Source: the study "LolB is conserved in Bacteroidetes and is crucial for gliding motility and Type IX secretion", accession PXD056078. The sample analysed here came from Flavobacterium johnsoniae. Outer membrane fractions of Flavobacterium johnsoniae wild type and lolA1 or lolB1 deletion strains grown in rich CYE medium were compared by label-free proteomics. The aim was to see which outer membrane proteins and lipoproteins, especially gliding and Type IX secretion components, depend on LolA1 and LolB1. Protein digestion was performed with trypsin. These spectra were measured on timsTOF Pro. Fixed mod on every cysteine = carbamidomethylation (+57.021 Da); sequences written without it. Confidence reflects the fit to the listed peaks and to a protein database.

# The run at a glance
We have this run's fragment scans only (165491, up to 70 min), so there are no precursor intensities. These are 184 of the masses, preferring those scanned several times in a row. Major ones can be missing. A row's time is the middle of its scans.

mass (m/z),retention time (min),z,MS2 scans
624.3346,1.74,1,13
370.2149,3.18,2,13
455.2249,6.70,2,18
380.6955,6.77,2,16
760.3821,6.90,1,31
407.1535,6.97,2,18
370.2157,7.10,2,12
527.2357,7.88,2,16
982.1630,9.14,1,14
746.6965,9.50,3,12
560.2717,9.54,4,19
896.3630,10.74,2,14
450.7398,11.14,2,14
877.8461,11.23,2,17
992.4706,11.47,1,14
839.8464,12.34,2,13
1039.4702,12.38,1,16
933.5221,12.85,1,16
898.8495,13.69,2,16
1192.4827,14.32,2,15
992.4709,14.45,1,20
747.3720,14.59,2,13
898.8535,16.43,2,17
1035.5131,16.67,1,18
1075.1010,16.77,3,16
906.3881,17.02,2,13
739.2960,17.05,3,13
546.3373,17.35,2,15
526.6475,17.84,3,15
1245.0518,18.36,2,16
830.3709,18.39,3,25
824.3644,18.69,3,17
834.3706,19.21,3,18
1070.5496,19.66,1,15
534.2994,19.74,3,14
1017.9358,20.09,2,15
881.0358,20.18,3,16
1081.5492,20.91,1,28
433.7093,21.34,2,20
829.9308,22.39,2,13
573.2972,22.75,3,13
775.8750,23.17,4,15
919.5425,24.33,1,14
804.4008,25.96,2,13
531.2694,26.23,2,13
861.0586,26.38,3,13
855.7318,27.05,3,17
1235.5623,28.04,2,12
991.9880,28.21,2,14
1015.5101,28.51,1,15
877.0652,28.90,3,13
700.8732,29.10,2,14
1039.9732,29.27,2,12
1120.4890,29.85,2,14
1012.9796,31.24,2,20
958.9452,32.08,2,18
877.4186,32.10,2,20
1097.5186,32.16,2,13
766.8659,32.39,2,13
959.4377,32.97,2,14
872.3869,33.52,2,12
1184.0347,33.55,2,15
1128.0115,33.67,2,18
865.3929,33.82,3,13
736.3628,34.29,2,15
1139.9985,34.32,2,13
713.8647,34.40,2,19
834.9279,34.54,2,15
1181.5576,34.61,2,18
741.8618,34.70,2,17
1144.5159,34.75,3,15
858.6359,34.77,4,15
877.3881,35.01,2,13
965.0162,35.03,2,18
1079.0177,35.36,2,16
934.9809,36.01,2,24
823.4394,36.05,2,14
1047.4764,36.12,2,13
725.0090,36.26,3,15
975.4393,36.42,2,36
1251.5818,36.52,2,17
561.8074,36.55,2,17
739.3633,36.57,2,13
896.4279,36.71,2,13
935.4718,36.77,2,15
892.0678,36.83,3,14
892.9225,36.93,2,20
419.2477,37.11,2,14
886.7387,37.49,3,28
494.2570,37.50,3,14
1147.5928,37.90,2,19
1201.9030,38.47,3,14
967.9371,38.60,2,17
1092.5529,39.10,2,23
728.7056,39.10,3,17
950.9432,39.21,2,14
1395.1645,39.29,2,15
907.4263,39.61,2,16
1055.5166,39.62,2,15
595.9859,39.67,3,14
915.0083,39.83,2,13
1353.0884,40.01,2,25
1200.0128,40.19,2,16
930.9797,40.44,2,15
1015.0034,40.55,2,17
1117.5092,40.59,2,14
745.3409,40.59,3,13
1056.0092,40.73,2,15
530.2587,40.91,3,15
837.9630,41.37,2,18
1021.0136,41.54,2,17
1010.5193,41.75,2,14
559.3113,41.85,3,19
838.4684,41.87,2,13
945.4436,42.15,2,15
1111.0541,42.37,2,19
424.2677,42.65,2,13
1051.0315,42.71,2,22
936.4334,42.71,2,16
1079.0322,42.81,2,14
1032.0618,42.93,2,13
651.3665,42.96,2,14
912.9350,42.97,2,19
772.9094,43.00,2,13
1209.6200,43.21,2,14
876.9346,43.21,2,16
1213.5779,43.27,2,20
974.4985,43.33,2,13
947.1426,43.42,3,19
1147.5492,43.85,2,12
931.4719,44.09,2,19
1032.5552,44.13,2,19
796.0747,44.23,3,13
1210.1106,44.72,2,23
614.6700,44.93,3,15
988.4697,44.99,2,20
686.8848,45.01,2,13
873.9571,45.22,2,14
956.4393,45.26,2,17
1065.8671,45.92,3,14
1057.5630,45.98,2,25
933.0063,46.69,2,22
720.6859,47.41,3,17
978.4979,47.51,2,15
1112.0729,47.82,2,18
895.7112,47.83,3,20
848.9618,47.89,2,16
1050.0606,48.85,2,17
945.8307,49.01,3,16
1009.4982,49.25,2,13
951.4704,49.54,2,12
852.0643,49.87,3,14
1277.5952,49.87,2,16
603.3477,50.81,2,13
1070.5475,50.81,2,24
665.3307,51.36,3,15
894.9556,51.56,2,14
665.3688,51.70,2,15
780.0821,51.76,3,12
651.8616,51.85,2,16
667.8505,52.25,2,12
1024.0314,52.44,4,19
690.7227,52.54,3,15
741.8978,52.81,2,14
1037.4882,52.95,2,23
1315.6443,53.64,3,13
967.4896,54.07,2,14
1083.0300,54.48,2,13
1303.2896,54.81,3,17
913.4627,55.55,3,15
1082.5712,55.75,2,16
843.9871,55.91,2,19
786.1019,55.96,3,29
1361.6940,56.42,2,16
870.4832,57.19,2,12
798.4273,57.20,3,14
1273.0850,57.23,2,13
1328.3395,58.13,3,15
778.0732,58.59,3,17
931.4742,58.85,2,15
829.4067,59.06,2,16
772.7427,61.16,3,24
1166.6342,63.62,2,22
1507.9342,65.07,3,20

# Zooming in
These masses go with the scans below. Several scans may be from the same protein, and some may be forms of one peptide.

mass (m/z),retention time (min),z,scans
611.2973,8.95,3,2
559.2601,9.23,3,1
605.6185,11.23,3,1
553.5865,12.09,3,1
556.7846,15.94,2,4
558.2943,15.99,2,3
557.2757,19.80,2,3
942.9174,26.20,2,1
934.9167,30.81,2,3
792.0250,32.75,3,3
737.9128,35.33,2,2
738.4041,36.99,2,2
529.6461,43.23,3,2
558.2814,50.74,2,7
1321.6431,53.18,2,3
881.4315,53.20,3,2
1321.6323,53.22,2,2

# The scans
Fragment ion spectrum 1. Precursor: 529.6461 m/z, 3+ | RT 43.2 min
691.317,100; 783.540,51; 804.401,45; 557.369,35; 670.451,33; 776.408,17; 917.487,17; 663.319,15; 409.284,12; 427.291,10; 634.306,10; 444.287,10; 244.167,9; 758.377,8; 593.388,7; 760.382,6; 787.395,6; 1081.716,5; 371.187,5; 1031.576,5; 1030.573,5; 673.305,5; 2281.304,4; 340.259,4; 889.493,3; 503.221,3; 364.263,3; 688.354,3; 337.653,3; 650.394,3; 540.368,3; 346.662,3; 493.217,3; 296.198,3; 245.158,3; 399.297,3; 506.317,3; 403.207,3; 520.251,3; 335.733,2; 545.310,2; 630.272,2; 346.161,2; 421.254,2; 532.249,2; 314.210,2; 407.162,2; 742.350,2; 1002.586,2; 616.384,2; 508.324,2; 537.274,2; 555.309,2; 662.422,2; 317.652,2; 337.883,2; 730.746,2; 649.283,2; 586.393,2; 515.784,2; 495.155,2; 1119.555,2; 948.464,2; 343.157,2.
Annotation: y2+ +PK = 244.167, y4+ +SI = 444.287, y5+ +L = 557.369, y6+ +L = 670.451, y6++ = 335.733, y7+ +L = 783.540, b4+ = 520.251, b5+ +N = 634.306, b5++ = 317.652, b6+ +G = 691.317, b6++ = 346.161, b7+ +I = 804.401, b8+ +L = 917.487, b9+ +L = 1030.573, b9++ = 515.784, b4-NH3+ = 503.221, b6-H2O+ = 673.305, b6-NH3++ = 337.653, a6+ = 663.319, a7+ = 776.408, a8+ = 889.493, internal LLS-H2O = 296.198, internal LLS = 314.210, internal ILL = 340.259, internal LLLS = 427.291, b9+ isotope = 1031.576
ID: ARYENGILLLSIPK
Confidence in the match: 99%

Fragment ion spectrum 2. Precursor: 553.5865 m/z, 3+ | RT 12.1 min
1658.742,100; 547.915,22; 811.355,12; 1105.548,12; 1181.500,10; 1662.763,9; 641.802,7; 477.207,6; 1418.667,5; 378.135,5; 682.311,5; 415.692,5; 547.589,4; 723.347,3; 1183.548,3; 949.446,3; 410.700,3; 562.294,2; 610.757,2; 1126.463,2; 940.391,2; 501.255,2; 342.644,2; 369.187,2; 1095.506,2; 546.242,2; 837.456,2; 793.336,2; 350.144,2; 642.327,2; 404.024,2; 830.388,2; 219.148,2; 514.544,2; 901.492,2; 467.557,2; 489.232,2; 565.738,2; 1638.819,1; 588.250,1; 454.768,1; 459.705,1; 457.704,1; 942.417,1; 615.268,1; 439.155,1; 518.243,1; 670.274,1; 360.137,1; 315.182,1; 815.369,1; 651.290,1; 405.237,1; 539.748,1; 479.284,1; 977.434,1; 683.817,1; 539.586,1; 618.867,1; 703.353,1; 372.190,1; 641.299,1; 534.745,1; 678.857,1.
Annotation: y5+ = 682.311, y6+ +E = 811.355, y7+ +E = 940.391, y8++ +K = 534.745, y10++ +VN = 641.299, y11+ +H = 1418.667, b3+ +[-17.0265]-QEH = 378.135, b4+ +V = 477.207, b8+ = 977.434, b10++ +EN = 610.757, y6-H2O+ = 793.336, b3-H2O+ = 360.137, b7-H2O+ = 830.388, b7-H2O++ = 415.692, a3+ = 350.144, parent-H2O+++ = 547.589, parent-NH3+++ = 547.915
ID: [-17.0265]-QEHVNKEEENYTR
Confidence in the match: 99%

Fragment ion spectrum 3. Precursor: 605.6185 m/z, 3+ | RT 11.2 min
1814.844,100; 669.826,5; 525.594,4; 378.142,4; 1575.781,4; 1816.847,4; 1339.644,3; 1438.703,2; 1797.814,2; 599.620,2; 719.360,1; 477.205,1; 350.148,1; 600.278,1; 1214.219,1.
Annotation: y10++ = 669.826, y12+++ +HV = 525.594, b3+ +[-17.0265]-QEH = 378.142, b4+ +V = 477.205, b6+ +NK = 719.360, a3+ = 350.148, parent-H2O+++ = 599.620, parent+ = 1814.844
ID: [-17.0265]-QEHVNKEEENYTRR
Confidence in the match: 60%

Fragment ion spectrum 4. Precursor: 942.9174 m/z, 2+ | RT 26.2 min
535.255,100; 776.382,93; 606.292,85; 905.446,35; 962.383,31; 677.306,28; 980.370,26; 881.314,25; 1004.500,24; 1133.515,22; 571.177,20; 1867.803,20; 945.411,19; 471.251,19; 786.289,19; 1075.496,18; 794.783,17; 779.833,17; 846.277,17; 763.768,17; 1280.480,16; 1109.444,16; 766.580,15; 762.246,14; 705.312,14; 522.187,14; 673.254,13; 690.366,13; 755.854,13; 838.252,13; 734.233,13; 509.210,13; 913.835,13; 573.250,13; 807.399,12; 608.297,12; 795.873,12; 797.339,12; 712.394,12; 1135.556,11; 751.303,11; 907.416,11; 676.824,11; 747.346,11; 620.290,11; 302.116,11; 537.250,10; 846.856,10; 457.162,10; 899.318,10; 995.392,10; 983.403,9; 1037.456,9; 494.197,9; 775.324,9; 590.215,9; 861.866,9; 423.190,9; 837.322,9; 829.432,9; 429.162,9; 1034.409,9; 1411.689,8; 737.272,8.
Annotation: y5+ = 535.255, y6+ +A = 606.292, y8+ +VA = 776.382, y9+ +E = 905.446, y10+ +V = 1004.500, b7+ = 881.314, b8+ +V = 980.370, b9+ +E = 1109.444, y8-CH4SO+ = 712.394, b4-H2O+ = 457.162, b8-H2O+ = 962.383, internal PGM[+15.9949] = 302.116
ID: ETDENYEVEVAAPGM[+15.9949]SK
Confidence in the match: 90%

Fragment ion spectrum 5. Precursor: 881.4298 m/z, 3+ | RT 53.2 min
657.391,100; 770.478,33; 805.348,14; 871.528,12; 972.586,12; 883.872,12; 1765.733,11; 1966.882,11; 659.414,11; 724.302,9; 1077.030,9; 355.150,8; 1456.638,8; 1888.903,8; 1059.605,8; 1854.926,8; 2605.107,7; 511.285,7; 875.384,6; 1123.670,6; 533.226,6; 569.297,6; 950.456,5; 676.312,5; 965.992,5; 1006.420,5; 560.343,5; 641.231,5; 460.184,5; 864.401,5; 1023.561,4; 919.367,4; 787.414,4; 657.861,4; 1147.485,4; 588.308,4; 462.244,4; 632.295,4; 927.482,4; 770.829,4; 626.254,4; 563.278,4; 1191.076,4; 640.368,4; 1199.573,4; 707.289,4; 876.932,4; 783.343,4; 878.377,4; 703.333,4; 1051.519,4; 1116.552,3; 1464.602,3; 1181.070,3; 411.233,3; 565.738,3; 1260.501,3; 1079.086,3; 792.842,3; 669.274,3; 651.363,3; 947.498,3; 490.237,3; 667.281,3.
Annotation: y5+ = 560.343, y6+ +P = 657.391, y7+ +L = 770.478, y8+ +T = 871.528, y9+ +T = 972.586, y10+ +S = 1059.605, y19++ = 1077.030, b4+ = 490.237, b5+ +W = 676.312, b6+ +E = 805.348, b9+ +NNN = 1147.485, y6-NH3+ = 640.368, b12-H2O+ = 1464.602
ID: DLFNWENNNFSTTSTTLPSVNIK
Confidence in the match: 90%

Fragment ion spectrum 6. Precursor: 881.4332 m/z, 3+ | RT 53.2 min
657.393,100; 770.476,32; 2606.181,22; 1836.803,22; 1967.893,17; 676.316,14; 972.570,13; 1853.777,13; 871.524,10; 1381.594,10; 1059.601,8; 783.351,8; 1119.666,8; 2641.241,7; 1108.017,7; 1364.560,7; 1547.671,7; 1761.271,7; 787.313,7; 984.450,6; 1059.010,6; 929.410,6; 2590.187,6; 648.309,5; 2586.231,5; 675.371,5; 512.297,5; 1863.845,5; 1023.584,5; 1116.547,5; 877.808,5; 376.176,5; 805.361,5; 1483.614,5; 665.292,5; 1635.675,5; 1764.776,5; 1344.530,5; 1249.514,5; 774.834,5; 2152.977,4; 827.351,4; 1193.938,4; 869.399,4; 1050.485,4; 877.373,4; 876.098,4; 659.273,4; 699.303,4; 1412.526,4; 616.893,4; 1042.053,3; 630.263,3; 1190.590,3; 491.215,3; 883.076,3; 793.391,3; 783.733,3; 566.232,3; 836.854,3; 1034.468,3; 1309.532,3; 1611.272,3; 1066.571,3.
The same precursor as scan 5 and at about the same time. The peaks in common include that scan's b5+, b6+, y6+, y7+, y8+, y9+ and y10+.
Annotation: y6+ = 657.393, y7+ +L = 770.476, y8+ +T = 871.524, y9+ +T = 972.570, y10+ +S = 1059.601, b5+ = 676.316, b6+ +E = 805.361, b11+ = 1381.594, b5-NH3+ = 659.273, b11-NH3+ = 1364.560, b17-H2O+ = 1967.893, b19-NH3+ = 2152.977, a5+ = 648.309
ID: DLFNWENNNFSTTSTTLPSVNIK
Confidence in the match: 90%

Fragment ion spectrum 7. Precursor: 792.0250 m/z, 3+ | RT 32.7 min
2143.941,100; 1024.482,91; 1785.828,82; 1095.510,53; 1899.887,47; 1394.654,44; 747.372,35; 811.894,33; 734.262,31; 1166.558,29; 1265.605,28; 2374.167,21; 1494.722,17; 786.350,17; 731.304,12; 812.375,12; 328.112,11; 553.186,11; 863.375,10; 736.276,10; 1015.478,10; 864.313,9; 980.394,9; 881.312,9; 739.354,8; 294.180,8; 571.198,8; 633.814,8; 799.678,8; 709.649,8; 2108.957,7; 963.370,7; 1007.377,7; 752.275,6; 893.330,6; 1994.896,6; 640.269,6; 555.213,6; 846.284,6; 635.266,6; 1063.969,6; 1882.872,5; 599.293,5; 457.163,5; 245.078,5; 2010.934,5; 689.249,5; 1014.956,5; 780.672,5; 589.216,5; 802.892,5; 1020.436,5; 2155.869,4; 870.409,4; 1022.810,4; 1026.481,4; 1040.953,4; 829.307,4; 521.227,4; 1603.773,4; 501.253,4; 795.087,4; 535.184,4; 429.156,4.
Relative to scan 4, the neutral mass is about 489.23 Da heavier. The peaks in common include scan 4's b7+. Moved by the same mass: scan 4's y5+ to 1024.482 (y9+ here), y6+ to 1095.510 (y10+ here), y8+ to 1265.605 (y12+ here), y9+ to 1394.654 (y13+ here).
Annotation: y2+ +FK = 294.180, y6+ = 739.354, y7+ +M = 870.409, y9+ +PG = 1024.482, y10+ +A = 1095.510, y11+ +A = 1166.558, y12+ +V = 1265.605, y13+ +E = 1394.654, y14++ +V = 747.372, y15++ +E = 811.894, y16+ +Y = 1785.828, y17+ +N = 1899.887, y18++ +E = 1014.956, y19+ +D = 2143.941, b5+ = 589.216, b6+ +Y = 752.275, b7+ +E = 881.312, b8+ +V = 980.394, b19++ = 1040.953, y15-H2O++ = 802.892, y17-NH3+ = 1882.872, y18-H2O+ = 2010.934, y19-NH3++ = 1063.969, b3-H2O+ = 328.112, b4-H2O+ = 457.163, b5-H2O+ = 571.198, b6-H2O+ = 734.262, b8-NH3+ = 963.370, parent-NH3+++ = 786.350, internal DE = 245.078, internal PGMSK = 501.253, internal YEVE = 521.227
ID: ETDENYEVEVAAPGMSKDDFK
Confidence in the match: 99%

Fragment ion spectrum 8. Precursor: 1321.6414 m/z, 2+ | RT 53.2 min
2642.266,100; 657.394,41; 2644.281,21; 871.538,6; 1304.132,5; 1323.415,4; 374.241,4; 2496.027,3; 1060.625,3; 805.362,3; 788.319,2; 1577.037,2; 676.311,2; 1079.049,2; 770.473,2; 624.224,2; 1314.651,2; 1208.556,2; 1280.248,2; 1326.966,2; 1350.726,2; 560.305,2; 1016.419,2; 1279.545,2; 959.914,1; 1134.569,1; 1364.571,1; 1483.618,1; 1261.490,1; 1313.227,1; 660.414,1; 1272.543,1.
Same neutral mass as scan 5, in a different charge state and at about the same time. Shared peaks include that scan's b5+, b6+, y6+, y7+ and y8+.
Annotation: y3+ +NIK = 374.241, y6+ +PSV = 657.394, y7+ +L = 770.473, y8+ +T = 871.538, b5+ = 676.311, b6+ +E = 805.362, b6-NH3+ = 788.319, b8-NH3+ = 1016.419, b11-NH3+ = 1364.571, parent+ = 2642.266
ID: DLFNWENNNFSTTSTTLPSVNIK
Confidence in the match: 90%

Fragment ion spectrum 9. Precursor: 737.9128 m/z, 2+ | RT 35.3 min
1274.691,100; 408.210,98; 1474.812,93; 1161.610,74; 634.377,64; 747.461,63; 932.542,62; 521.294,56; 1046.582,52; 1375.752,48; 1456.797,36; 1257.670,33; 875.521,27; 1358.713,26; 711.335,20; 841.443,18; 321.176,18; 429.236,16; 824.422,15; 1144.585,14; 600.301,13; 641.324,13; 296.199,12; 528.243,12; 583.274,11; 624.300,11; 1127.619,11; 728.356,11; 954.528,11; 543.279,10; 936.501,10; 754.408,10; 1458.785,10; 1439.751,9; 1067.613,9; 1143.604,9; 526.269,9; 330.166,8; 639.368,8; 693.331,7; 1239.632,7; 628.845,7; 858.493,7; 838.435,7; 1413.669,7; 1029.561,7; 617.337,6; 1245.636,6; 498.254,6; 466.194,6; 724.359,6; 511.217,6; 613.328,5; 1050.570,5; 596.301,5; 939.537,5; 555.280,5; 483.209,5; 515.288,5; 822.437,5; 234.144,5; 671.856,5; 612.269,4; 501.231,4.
Annotation: y2+ +SK = 234.144, y3+ +S = 321.176, y4+ +S = 408.210, y5+ +I = 521.294, y6+ +L = 634.377, y7+ +L = 747.461, y8+ +Q = 875.521, y9+ +G = 932.542, y10+ +N = 1046.582, y11+ +D = 1161.610, y12+ +L = 1274.691, y13+ +T = 1375.752, b4+ = 429.236, b5+ +N = 543.279, b6+ +G = 600.301, b7+ +Q = 728.356, b8+ +L = 841.443, b9+ +L = 954.528, b10+ +I = 1067.613, y8-NH3+ = 858.493, y10-NH3+ = 1029.561, y10-NH3++ = 515.288, y11-H2O+ = 1143.604, y11-NH3+ = 1144.585, y12-NH3+ = 1257.670, y12-H2O++ = 628.845, y13-NH3+ = 1358.713, b3-H2O+ = 296.199, b6-NH3+ = 583.274, b7-NH3+ = 711.335, b8-NH3+ = 824.422, parent+ = 1474.812, internal TLD = 330.166
ID: VTLDNGQLLISSSK
Confidence in the match: 99%

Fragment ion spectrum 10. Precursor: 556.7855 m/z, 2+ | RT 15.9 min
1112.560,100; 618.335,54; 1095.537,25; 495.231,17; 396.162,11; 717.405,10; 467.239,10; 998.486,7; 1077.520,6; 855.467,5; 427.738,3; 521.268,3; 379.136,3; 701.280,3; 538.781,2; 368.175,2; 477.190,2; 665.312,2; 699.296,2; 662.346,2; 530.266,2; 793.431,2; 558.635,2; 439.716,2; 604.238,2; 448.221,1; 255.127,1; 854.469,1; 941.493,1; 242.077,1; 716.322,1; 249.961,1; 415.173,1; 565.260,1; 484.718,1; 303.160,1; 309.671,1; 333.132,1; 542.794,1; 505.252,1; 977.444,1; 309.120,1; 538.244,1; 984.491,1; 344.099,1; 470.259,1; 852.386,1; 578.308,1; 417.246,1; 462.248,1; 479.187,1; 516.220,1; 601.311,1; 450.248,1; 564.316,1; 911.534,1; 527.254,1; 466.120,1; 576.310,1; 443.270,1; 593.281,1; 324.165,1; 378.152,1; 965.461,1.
Annotation: y3+ +FQR = 450.248, y5+ +PA = 618.335, y5++ = 309.671, y6+ +V = 717.405, y7+ +H = 854.469, y7++ = 427.738, y8+ +S = 941.493, b4+ = 396.162, b5+ +V = 495.231, y5-NH3+ = 601.311, y8-H2O++ = 462.248, b3-NH3+ = 242.077, b4-H2O+ = 378.152, b4-NH3+ = 379.136, a5+ = 467.239, parent+ = 1112.560, internal SHV = 324.165
ID: NGSHVPAFQR
Confidence in the match: 99%

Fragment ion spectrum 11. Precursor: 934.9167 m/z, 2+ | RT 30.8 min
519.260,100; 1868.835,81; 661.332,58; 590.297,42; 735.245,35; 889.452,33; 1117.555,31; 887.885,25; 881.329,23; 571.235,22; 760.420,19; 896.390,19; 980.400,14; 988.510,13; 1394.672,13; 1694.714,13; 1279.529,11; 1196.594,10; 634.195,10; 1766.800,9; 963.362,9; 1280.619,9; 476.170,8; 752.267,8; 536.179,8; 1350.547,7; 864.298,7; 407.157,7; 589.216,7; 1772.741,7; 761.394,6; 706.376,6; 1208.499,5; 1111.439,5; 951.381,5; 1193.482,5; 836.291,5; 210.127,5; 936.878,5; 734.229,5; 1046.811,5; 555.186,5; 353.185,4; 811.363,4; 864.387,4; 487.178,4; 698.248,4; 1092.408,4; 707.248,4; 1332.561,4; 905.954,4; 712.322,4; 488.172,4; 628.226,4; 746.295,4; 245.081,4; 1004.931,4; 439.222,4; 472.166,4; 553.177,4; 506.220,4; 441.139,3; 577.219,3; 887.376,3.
Relative to scan 4, this peptide measures about 16.00 Da lighter. Recurring here: scan 4's b7+. Shifted by that mass: that scan's y5+ to 519.260, y6+ to 590.297, y9+ to 889.452, y10+ to 988.510.
Annotation: y5+ = 519.260, y6+ +A = 590.297, y7+ +A = 661.332, y9+ +EV = 889.452, y10+ +V = 988.510, y11+ +E = 1117.555, y12+ +Y = 1280.619, y13+ +N = 1394.672, b5+ = 589.216, b6+ +Y = 752.267, b7+ +E = 881.329, b8+ +V = 980.400, b10+ +EV = 1208.499, b11+ +A = 1279.529, b12+ +A = 1350.547, y15-NH3++ = 811.363, b6-NH3+ = 735.245, b7-NH3+ = 864.298, b8-NH3+ = 963.362, b9-NH3+ = 1092.408, b12-H2O+ = 1332.561, parent+ = 1868.835, internal ENY = 407.157
ID: ETDENYEVEVAAPGMSK
Confidence in the match: 99%

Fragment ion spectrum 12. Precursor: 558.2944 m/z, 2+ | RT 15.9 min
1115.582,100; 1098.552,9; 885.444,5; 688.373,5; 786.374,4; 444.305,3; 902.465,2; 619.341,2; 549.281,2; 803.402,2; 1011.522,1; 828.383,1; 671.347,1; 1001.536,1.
Annotation: y3+ +RIR = 444.305, y5+ +ED = 688.373, y6+ +D = 803.402, y7+ +V = 902.465, y8+ +V = 1001.536, b7+ = 828.383, y5-NH3+ = 671.347, y6-NH3+ = 786.374, y7-NH3+ = 885.444, parent-H2O++ = 549.281, parent+ = 1115.582
ID: NVVDEDRIR
Confidence in the match: 99%

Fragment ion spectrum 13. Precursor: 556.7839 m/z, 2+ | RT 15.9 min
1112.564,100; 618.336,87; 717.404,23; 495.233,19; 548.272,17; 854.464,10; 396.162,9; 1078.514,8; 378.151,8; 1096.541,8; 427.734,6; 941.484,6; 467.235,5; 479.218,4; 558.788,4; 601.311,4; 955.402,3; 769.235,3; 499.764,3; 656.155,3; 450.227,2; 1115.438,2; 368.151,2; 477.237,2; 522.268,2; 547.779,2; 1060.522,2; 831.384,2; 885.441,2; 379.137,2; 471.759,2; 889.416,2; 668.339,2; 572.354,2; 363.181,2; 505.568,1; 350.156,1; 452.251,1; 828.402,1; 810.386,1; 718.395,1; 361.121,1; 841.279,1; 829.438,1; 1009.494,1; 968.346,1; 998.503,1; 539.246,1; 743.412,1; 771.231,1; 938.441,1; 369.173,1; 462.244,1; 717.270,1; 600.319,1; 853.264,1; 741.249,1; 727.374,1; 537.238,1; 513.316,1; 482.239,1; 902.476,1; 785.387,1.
The same precursor as scan 10 and at about the same time. The peaks in common include that scan's b4+, b5+, y5+, y6+, y7+, y7++ and y8+.
Annotation: y5+ = 618.336, y6+ +V = 717.404, y7+ +H = 854.464, y7++ = 427.734, y8+ +S = 941.484, y9+ +G = 998.503, y9++ = 499.764, b4+ = 396.162, b5+ +V = 495.233, b8+ +PAF = 810.386, b9+ +Q = 938.441, y5-NH3+ = 601.311, y8-H2O++ = 462.244, b4-H2O+ = 378.151, b4-NH3+ = 379.137, a5+ = 467.235, parent-H2O++ = 547.779, parent-NH3++ = 548.272, parent+ = 1112.564
ID: NGSHVPAFQR
Confidence in the match: 99%

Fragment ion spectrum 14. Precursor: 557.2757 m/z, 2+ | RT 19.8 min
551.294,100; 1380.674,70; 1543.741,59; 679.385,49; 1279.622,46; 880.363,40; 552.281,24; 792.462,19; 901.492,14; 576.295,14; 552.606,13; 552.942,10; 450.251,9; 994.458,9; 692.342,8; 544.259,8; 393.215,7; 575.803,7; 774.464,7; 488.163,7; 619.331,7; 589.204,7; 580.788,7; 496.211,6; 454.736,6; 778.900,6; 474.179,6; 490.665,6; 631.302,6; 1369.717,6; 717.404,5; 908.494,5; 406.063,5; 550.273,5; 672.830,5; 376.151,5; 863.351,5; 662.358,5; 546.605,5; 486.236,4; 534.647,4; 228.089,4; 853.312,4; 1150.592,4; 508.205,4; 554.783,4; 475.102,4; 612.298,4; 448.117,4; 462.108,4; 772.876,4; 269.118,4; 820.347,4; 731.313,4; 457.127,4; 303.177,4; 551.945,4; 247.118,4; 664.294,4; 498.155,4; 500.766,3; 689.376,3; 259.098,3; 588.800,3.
Annotation: nothing assigned
ID: no confident match

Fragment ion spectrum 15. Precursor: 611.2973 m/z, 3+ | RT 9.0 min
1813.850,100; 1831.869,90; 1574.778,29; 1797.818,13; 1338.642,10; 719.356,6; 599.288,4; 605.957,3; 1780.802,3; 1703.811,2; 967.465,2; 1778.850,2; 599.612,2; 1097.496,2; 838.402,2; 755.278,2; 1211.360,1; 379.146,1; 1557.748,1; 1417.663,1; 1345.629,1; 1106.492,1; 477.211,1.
Annotation: y6+ = 838.402, y7+ +E = 967.465, y10+ +NKE = 1338.642, y11++ +V = 719.356, y12+ +H = 1574.778, y13+ +E = 1703.811, y12-NH3+ = 1557.748, b4-NH3+ = 477.211, b9-NH3+ = 1106.492, parent+ = 1831.869
ID: QEHVNKEEENYTRR
Confidence in the match: 90%

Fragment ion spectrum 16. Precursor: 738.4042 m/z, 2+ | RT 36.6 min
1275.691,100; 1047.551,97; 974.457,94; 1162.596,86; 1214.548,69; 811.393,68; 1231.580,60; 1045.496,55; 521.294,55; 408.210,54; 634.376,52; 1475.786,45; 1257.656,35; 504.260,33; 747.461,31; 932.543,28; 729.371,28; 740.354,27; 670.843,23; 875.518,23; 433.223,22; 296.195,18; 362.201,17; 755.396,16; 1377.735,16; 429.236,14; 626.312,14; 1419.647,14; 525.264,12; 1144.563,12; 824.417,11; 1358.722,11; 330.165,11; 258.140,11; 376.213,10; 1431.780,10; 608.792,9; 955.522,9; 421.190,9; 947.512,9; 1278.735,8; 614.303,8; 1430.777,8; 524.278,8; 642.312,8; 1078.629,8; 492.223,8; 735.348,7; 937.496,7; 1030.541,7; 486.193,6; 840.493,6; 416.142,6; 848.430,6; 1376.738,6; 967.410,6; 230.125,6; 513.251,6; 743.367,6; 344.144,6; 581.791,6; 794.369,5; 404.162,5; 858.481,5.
Against scan 9, this peptide measures about 0.98 Da heavier. Shared peaks include that scan's b4+, y4+, y5+, y6+, y7+, y8+ and y9+. Shifted by that mass: that scan's b9+ to 955.522, y10+ to 1047.551, y11+ to 1162.596, y12+ to 1275.691, y13+ to 1376.738.
Annotation: y4+ = 408.210, y5+ +I = 521.294, y6+ +L = 634.376, y7+ +L = 747.461, y8+ +Q = 875.518, y9+ +G = 932.543, y10+ +N[+0.9840] = 1047.551, y10++ = 524.278, y11+ +D = 1162.596, y11++ = 581.791, y12+ +L = 1275.691, y13+ +T = 1376.738, b4+ = 429.236, b9+ = 955.522, y5-NH3+ = 504.260, y8-NH3+ = 858.481, y10-NH3+ = 1030.541, y11-H2O+ = 1144.563, y12-H2O+ = 1257.656, y13-H2O+ = 1358.722, b3-H2O+ = 296.195, b8-H2O+ = 824.417, b9-H2O+ = 937.496, internal TLD = 330.165, internal LDN[+0.9840] = 344.144, internal DN[+0.9840]GQ = 416.142
ID: VTLDN[+0.9840]GQLLISSSK
Confidence in the match: 99%

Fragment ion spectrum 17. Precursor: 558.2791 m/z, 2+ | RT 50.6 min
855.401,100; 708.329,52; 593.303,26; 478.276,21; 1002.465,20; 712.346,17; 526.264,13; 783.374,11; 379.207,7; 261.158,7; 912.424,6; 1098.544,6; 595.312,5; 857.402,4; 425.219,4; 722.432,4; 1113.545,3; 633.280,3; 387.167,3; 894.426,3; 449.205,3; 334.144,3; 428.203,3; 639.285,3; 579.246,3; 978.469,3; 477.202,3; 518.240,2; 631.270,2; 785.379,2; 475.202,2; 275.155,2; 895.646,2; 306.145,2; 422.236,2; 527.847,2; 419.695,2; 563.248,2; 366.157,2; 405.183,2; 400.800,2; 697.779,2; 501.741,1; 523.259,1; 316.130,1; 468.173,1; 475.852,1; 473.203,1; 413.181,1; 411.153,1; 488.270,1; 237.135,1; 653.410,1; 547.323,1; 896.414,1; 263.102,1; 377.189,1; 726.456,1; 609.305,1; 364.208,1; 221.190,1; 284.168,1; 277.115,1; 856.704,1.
Annotation: y3+ +FGR = 379.207, y4+ +V = 478.276, y5+ +D = 593.303, y6+ +D = 708.329, y7+ +F = 855.401, y7++ = 428.203, y8+ +F = 1002.465, y8++ = 501.741, b2+ +LF = 261.158, b4+ +FD = 523.259, y7-NH3++ = 419.695, internal FD = 263.102
ID: LFFDDVFGR
Confidence in the match: 99%

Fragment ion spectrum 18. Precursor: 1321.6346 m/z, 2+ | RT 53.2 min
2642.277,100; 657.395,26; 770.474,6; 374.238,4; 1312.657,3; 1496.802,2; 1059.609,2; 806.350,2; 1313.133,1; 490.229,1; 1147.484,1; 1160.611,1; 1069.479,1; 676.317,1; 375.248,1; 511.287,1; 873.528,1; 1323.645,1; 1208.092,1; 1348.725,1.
The same neutral mass as scan 5, in a different charge state and at about the same time. Recurring here: scan 5's b4+, b5+, b9+, y6+, y7+ and y10+.
Annotation: y3+ +NIK = 374.238, y6+ +PSV = 657.395, y7+ +L = 770.474, y10+ +STT = 1059.609, y13+ +STT = 1348.725, b4+ = 490.229, b5+ +W = 676.317, b9+ = 1147.484, parent-H2O++ = 1312.657, parent-NH3++ = 1313.133, parent+ = 2642.277, internal PSVNI = 511.287
ID: DLFNWENNNFSTTSTTLPSVNIK
Confidence in the match: 90%

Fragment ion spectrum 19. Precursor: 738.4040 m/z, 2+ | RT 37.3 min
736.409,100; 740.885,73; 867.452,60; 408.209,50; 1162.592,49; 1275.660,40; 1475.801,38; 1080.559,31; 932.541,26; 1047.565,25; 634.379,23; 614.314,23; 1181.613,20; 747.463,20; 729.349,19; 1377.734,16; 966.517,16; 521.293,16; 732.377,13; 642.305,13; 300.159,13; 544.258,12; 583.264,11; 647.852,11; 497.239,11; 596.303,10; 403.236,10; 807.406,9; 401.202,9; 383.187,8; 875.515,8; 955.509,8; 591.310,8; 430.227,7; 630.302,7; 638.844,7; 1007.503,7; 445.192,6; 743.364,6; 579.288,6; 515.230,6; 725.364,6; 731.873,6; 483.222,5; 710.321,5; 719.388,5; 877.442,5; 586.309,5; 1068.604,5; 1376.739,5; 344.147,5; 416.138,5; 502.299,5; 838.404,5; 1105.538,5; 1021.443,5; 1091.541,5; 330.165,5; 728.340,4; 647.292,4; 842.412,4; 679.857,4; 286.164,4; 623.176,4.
The same precursor as scan 16. Recurring here: scan 16's y5+, y6+, y7+, y8+, y9+, y10+, y11+ and y13+.
Annotation: y4+ = 408.209, y5+ +I = 521.293, y6+ +L = 634.379, y7+ +L = 747.463, y8+ +Q = 875.515, y9+ +G = 932.541, y10+ +N[+0.9840] = 1047.565, y11+ +D = 1162.592, y12+ +L = 1275.660, y13+ +T = 1376.739, b5+ = 544.258, b7+ +GQ = 729.349, b8+ +L = 842.412, b9+ +L = 955.509, b10+ +I = 1068.604, y13-H2O++ = 679.857, b6-H2O+ = 583.264, parent+ = 1475.801, internal TLD = 330.165, internal LDN[+0.9840] = 344.147, internal DN[+0.9840]GQ = 416.138, internal TLDN[+0.9840] = 445.192
ID: VTLDN[+0.9840]GQLLISSSK
Confidence in the match: 99%

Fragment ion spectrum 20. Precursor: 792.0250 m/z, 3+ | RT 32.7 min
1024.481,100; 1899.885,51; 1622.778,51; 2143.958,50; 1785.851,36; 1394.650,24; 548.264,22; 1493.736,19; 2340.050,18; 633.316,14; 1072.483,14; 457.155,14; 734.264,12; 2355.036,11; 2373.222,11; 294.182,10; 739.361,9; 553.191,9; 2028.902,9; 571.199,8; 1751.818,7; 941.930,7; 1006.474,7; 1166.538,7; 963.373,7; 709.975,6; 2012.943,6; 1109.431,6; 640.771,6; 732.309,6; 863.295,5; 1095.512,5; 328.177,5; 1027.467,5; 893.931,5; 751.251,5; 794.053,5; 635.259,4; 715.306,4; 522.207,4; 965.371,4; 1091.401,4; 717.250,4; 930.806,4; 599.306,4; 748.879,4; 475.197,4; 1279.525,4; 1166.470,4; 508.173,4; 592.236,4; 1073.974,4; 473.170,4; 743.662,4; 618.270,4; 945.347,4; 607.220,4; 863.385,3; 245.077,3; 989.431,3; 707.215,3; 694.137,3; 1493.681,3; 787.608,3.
Same precursor as scan 7 and at about the same time. Recurring here: scan 7's y2+, y6+, y9+, y10+, y16+, y17+ and y19+.
Annotation: y2+ +FK = 294.182, y6+ = 739.361, y9+ +PGM = 1024.481, y10+ +A = 1095.512, y10++ = 548.264, y12++ +VA = 633.316, y14+ +VE = 1493.736, y15+ +E = 1622.778, y16+ +Y = 1785.851, y17+ +N = 1899.885, y19+ +DE = 2143.958, y19++ = 1072.483, b9+ = 1109.431, b11+ +VA = 1279.525, y9-H2O+ = 1006.474, y17-NH3++ = 941.930, b4-H2O+ = 457.155, b5-H2O+ = 571.199, b6-H2O+ = 734.264, internal DE = 245.077
ID: ETDENYEVEVAAPGMSKDDFK
Confidence in the match: 99%

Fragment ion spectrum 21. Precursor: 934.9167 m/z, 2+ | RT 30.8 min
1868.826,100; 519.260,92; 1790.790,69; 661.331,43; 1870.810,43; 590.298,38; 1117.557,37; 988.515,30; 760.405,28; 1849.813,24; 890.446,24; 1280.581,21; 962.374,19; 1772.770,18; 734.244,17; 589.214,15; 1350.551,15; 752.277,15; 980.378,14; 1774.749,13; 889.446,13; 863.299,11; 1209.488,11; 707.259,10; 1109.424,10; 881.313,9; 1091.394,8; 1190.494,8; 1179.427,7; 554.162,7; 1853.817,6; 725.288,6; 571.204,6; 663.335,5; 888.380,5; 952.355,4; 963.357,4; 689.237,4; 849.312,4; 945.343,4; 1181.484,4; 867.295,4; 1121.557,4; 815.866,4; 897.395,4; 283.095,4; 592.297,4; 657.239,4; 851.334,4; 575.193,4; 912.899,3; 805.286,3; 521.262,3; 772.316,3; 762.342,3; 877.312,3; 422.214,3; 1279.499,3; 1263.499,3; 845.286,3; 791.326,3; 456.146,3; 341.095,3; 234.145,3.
Same precursor as scan 11 and at about the same time. The peaks in common include that scan's b8+, b12+, y5+, y6+, y7+, y9+, y10+ and y11+.
Annotation: y2+ +SK = 234.145, y4+ +GM = 422.214, y5+ +P = 519.260, y6+ +A = 590.298, y7+ +A = 661.331, y8+ +V = 760.405, y9+ +E = 889.446, y10+ +V = 988.515, y11+ +E = 1117.557, y14++ +ENY = 762.342, b5+ = 589.214, b6+ +Y = 752.277, b7+ +E = 881.313, b8+ +V = 980.378, b9+ +E = 1109.424, b12+ +VAA = 1350.551, b5-H2O+ = 571.204, b7-H2O+ = 863.299, b8-H2O+ = 962.374, b8-NH3+ = 963.357, b10-H2O+ = 1190.494, parent+ = 1868.826
ID: ETDENYEVEVAAPGMSK
Confidence in the match: 99%

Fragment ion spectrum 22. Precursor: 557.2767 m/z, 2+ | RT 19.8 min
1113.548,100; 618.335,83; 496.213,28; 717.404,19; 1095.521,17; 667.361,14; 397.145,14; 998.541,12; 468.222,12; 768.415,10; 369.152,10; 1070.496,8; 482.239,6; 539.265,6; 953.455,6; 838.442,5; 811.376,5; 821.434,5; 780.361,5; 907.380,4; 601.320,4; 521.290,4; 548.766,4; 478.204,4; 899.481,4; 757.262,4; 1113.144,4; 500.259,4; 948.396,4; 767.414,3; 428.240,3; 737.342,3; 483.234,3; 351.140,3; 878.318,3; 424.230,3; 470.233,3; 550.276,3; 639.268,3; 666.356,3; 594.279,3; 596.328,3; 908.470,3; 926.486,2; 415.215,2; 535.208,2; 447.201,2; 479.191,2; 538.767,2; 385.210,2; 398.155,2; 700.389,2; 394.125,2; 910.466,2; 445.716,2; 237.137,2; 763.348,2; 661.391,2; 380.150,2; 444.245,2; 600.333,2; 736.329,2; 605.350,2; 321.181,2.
Annotation: y4+ = 521.290, y5+ +P = 618.335, y6+ +V = 717.404, b4+ = 397.145, b5+ +V = 496.213, b8+ +PAF = 811.376, y5-NH3+ = 601.320, y6-NH3+ = 700.389, b5-H2O+ = 478.204, b5-NH3+ = 479.191, a4+ = 369.152, a5+ = 468.222, parent-NH3++ = 548.766, parent+ = 1113.548
ID: N[+0.9840]GSHVPAFQR
Confidence in the match: 45%

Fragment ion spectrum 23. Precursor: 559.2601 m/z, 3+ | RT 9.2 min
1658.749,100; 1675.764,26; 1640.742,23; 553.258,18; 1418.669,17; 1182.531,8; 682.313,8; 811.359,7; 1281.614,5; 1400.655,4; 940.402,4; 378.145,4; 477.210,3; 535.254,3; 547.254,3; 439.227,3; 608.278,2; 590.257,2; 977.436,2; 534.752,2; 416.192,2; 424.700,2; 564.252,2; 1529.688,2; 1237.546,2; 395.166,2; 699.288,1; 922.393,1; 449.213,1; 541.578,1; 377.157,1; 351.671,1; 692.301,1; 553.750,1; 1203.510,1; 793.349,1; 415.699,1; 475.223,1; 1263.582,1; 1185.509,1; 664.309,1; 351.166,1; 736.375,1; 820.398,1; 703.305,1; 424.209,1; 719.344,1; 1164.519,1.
Compared with scan 2, the neutral mass is about 17.02 Da heavier. Recurring here: scan 2's y5+, y6+, y7+, y8++ and y11+. Shifted by that mass: scan 2's b3+ to 395.166.
Annotation: y3+ +YTR = 439.227, y5+ +EN = 682.313, y6+ +E = 811.359, y7+ +E = 940.402, y8++ +K = 534.752, y9+ +N = 1182.531, y10+ +V = 1281.614, y11+ +H = 1418.669, b3+ +QEH = 395.166, b5+ +VN = 608.278, b6+ +K = 736.375, b10+ = 1237.546, y5-H2O+ = 664.309, y6-H2O+ = 793.349, y7-H2O+ = 922.393, y9-H2O+ = 1164.519, y11-H2O+ = 1400.655, y12-H2O+ = 1529.688, b3-H2O+ = 377.157, b3-NH3+ = 378.145, b4-NH3+ = 477.210, b6-NH3+ = 719.344, b7-H2O++ = 424.209, b7-NH3++ = 424.700, b8-NH3+ = 977.436, b11-NH3++ = 692.301, parent-H2O+++ = 553.258, parent+ = 1675.764
ID: QEHVNKEEENYTR
Confidence in the match: 99%

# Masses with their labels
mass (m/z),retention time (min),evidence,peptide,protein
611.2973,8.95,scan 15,QEHVNKEEENYTRR,Heat shock protein Hsp20 (A5FBJ9)
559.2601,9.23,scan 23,QEHVNKEEENYTR,Heat shock protein Hsp20 (A5FBJ9)
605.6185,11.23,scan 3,[-17.0265]-QEHVNKEEENYTRR (uncertain),"Heat shock protein Hsp20 (A5FBJ9), if the peptide is right"
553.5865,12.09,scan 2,[-17.0265]-QEHVNKEEENYTR,Heat shock protein Hsp20 (A5FBJ9)
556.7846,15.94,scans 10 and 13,NGSHVPAFQR,Heat shock protein Hsp20 (A5FBJ9)
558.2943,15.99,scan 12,NVVDEDRIR,Heat shock protein Hsp20 (A5FBJ9)
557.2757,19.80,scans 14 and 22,N[+0.9840]GSHVPAFQR (only a guess),"Heat shock protein Hsp20 (A5FBJ9), if the peptide is right"
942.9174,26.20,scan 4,ETDENYEVEVAAPGM[+15.9949]SK,Heat shock protein Hsp20 (A5FBJ9)
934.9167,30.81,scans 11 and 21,ETDENYEVEVAAPGMSK,Heat shock protein Hsp20 (A5FBJ9)
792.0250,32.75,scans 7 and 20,ETDENYEVEVAAPGMSKDDFK,Heat shock protein Hsp20 (A5FBJ9)
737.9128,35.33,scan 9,VTLDNGQLLISSSK,Heat shock protein Hsp20 (A5FBJ9)
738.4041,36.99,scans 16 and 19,VTLDN[+0.9840]GQLLISSSK,Heat shock protein Hsp20 (A5FBJ9)
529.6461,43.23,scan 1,ARYENGILLLSIPK,Heat shock protein Hsp20 (A5FBJ9)
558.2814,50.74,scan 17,LFFDDVFGR,Heat shock protein Hsp20 (A5FBJ9)
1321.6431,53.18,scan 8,DLFNWENNNFSTTSTTLPSVNIK,Heat shock protein Hsp20 (A5FBJ9)
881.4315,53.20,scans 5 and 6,DLFNWENNNFSTTSTTLPSVNIK,Heat shock protein Hsp20 (A5FBJ9)
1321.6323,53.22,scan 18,DLFNWENNNFSTTSTTLPSVNIK,Heat shock protein Hsp20 (A5FBJ9)

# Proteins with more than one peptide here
- Scans 1, 2, 4, 5, 6, 7, 8, 9, 10, 11, 12, 13, 15, 16, 17, 18, 19, 20, 21 and 23: 10 peptides of Heat shock protein Hsp20 (Fjoh_4413, A5FBJ9). These scans cover residues 7-97 and 113-135 of its 150 residues. Scans 3 and 22 may belong here too.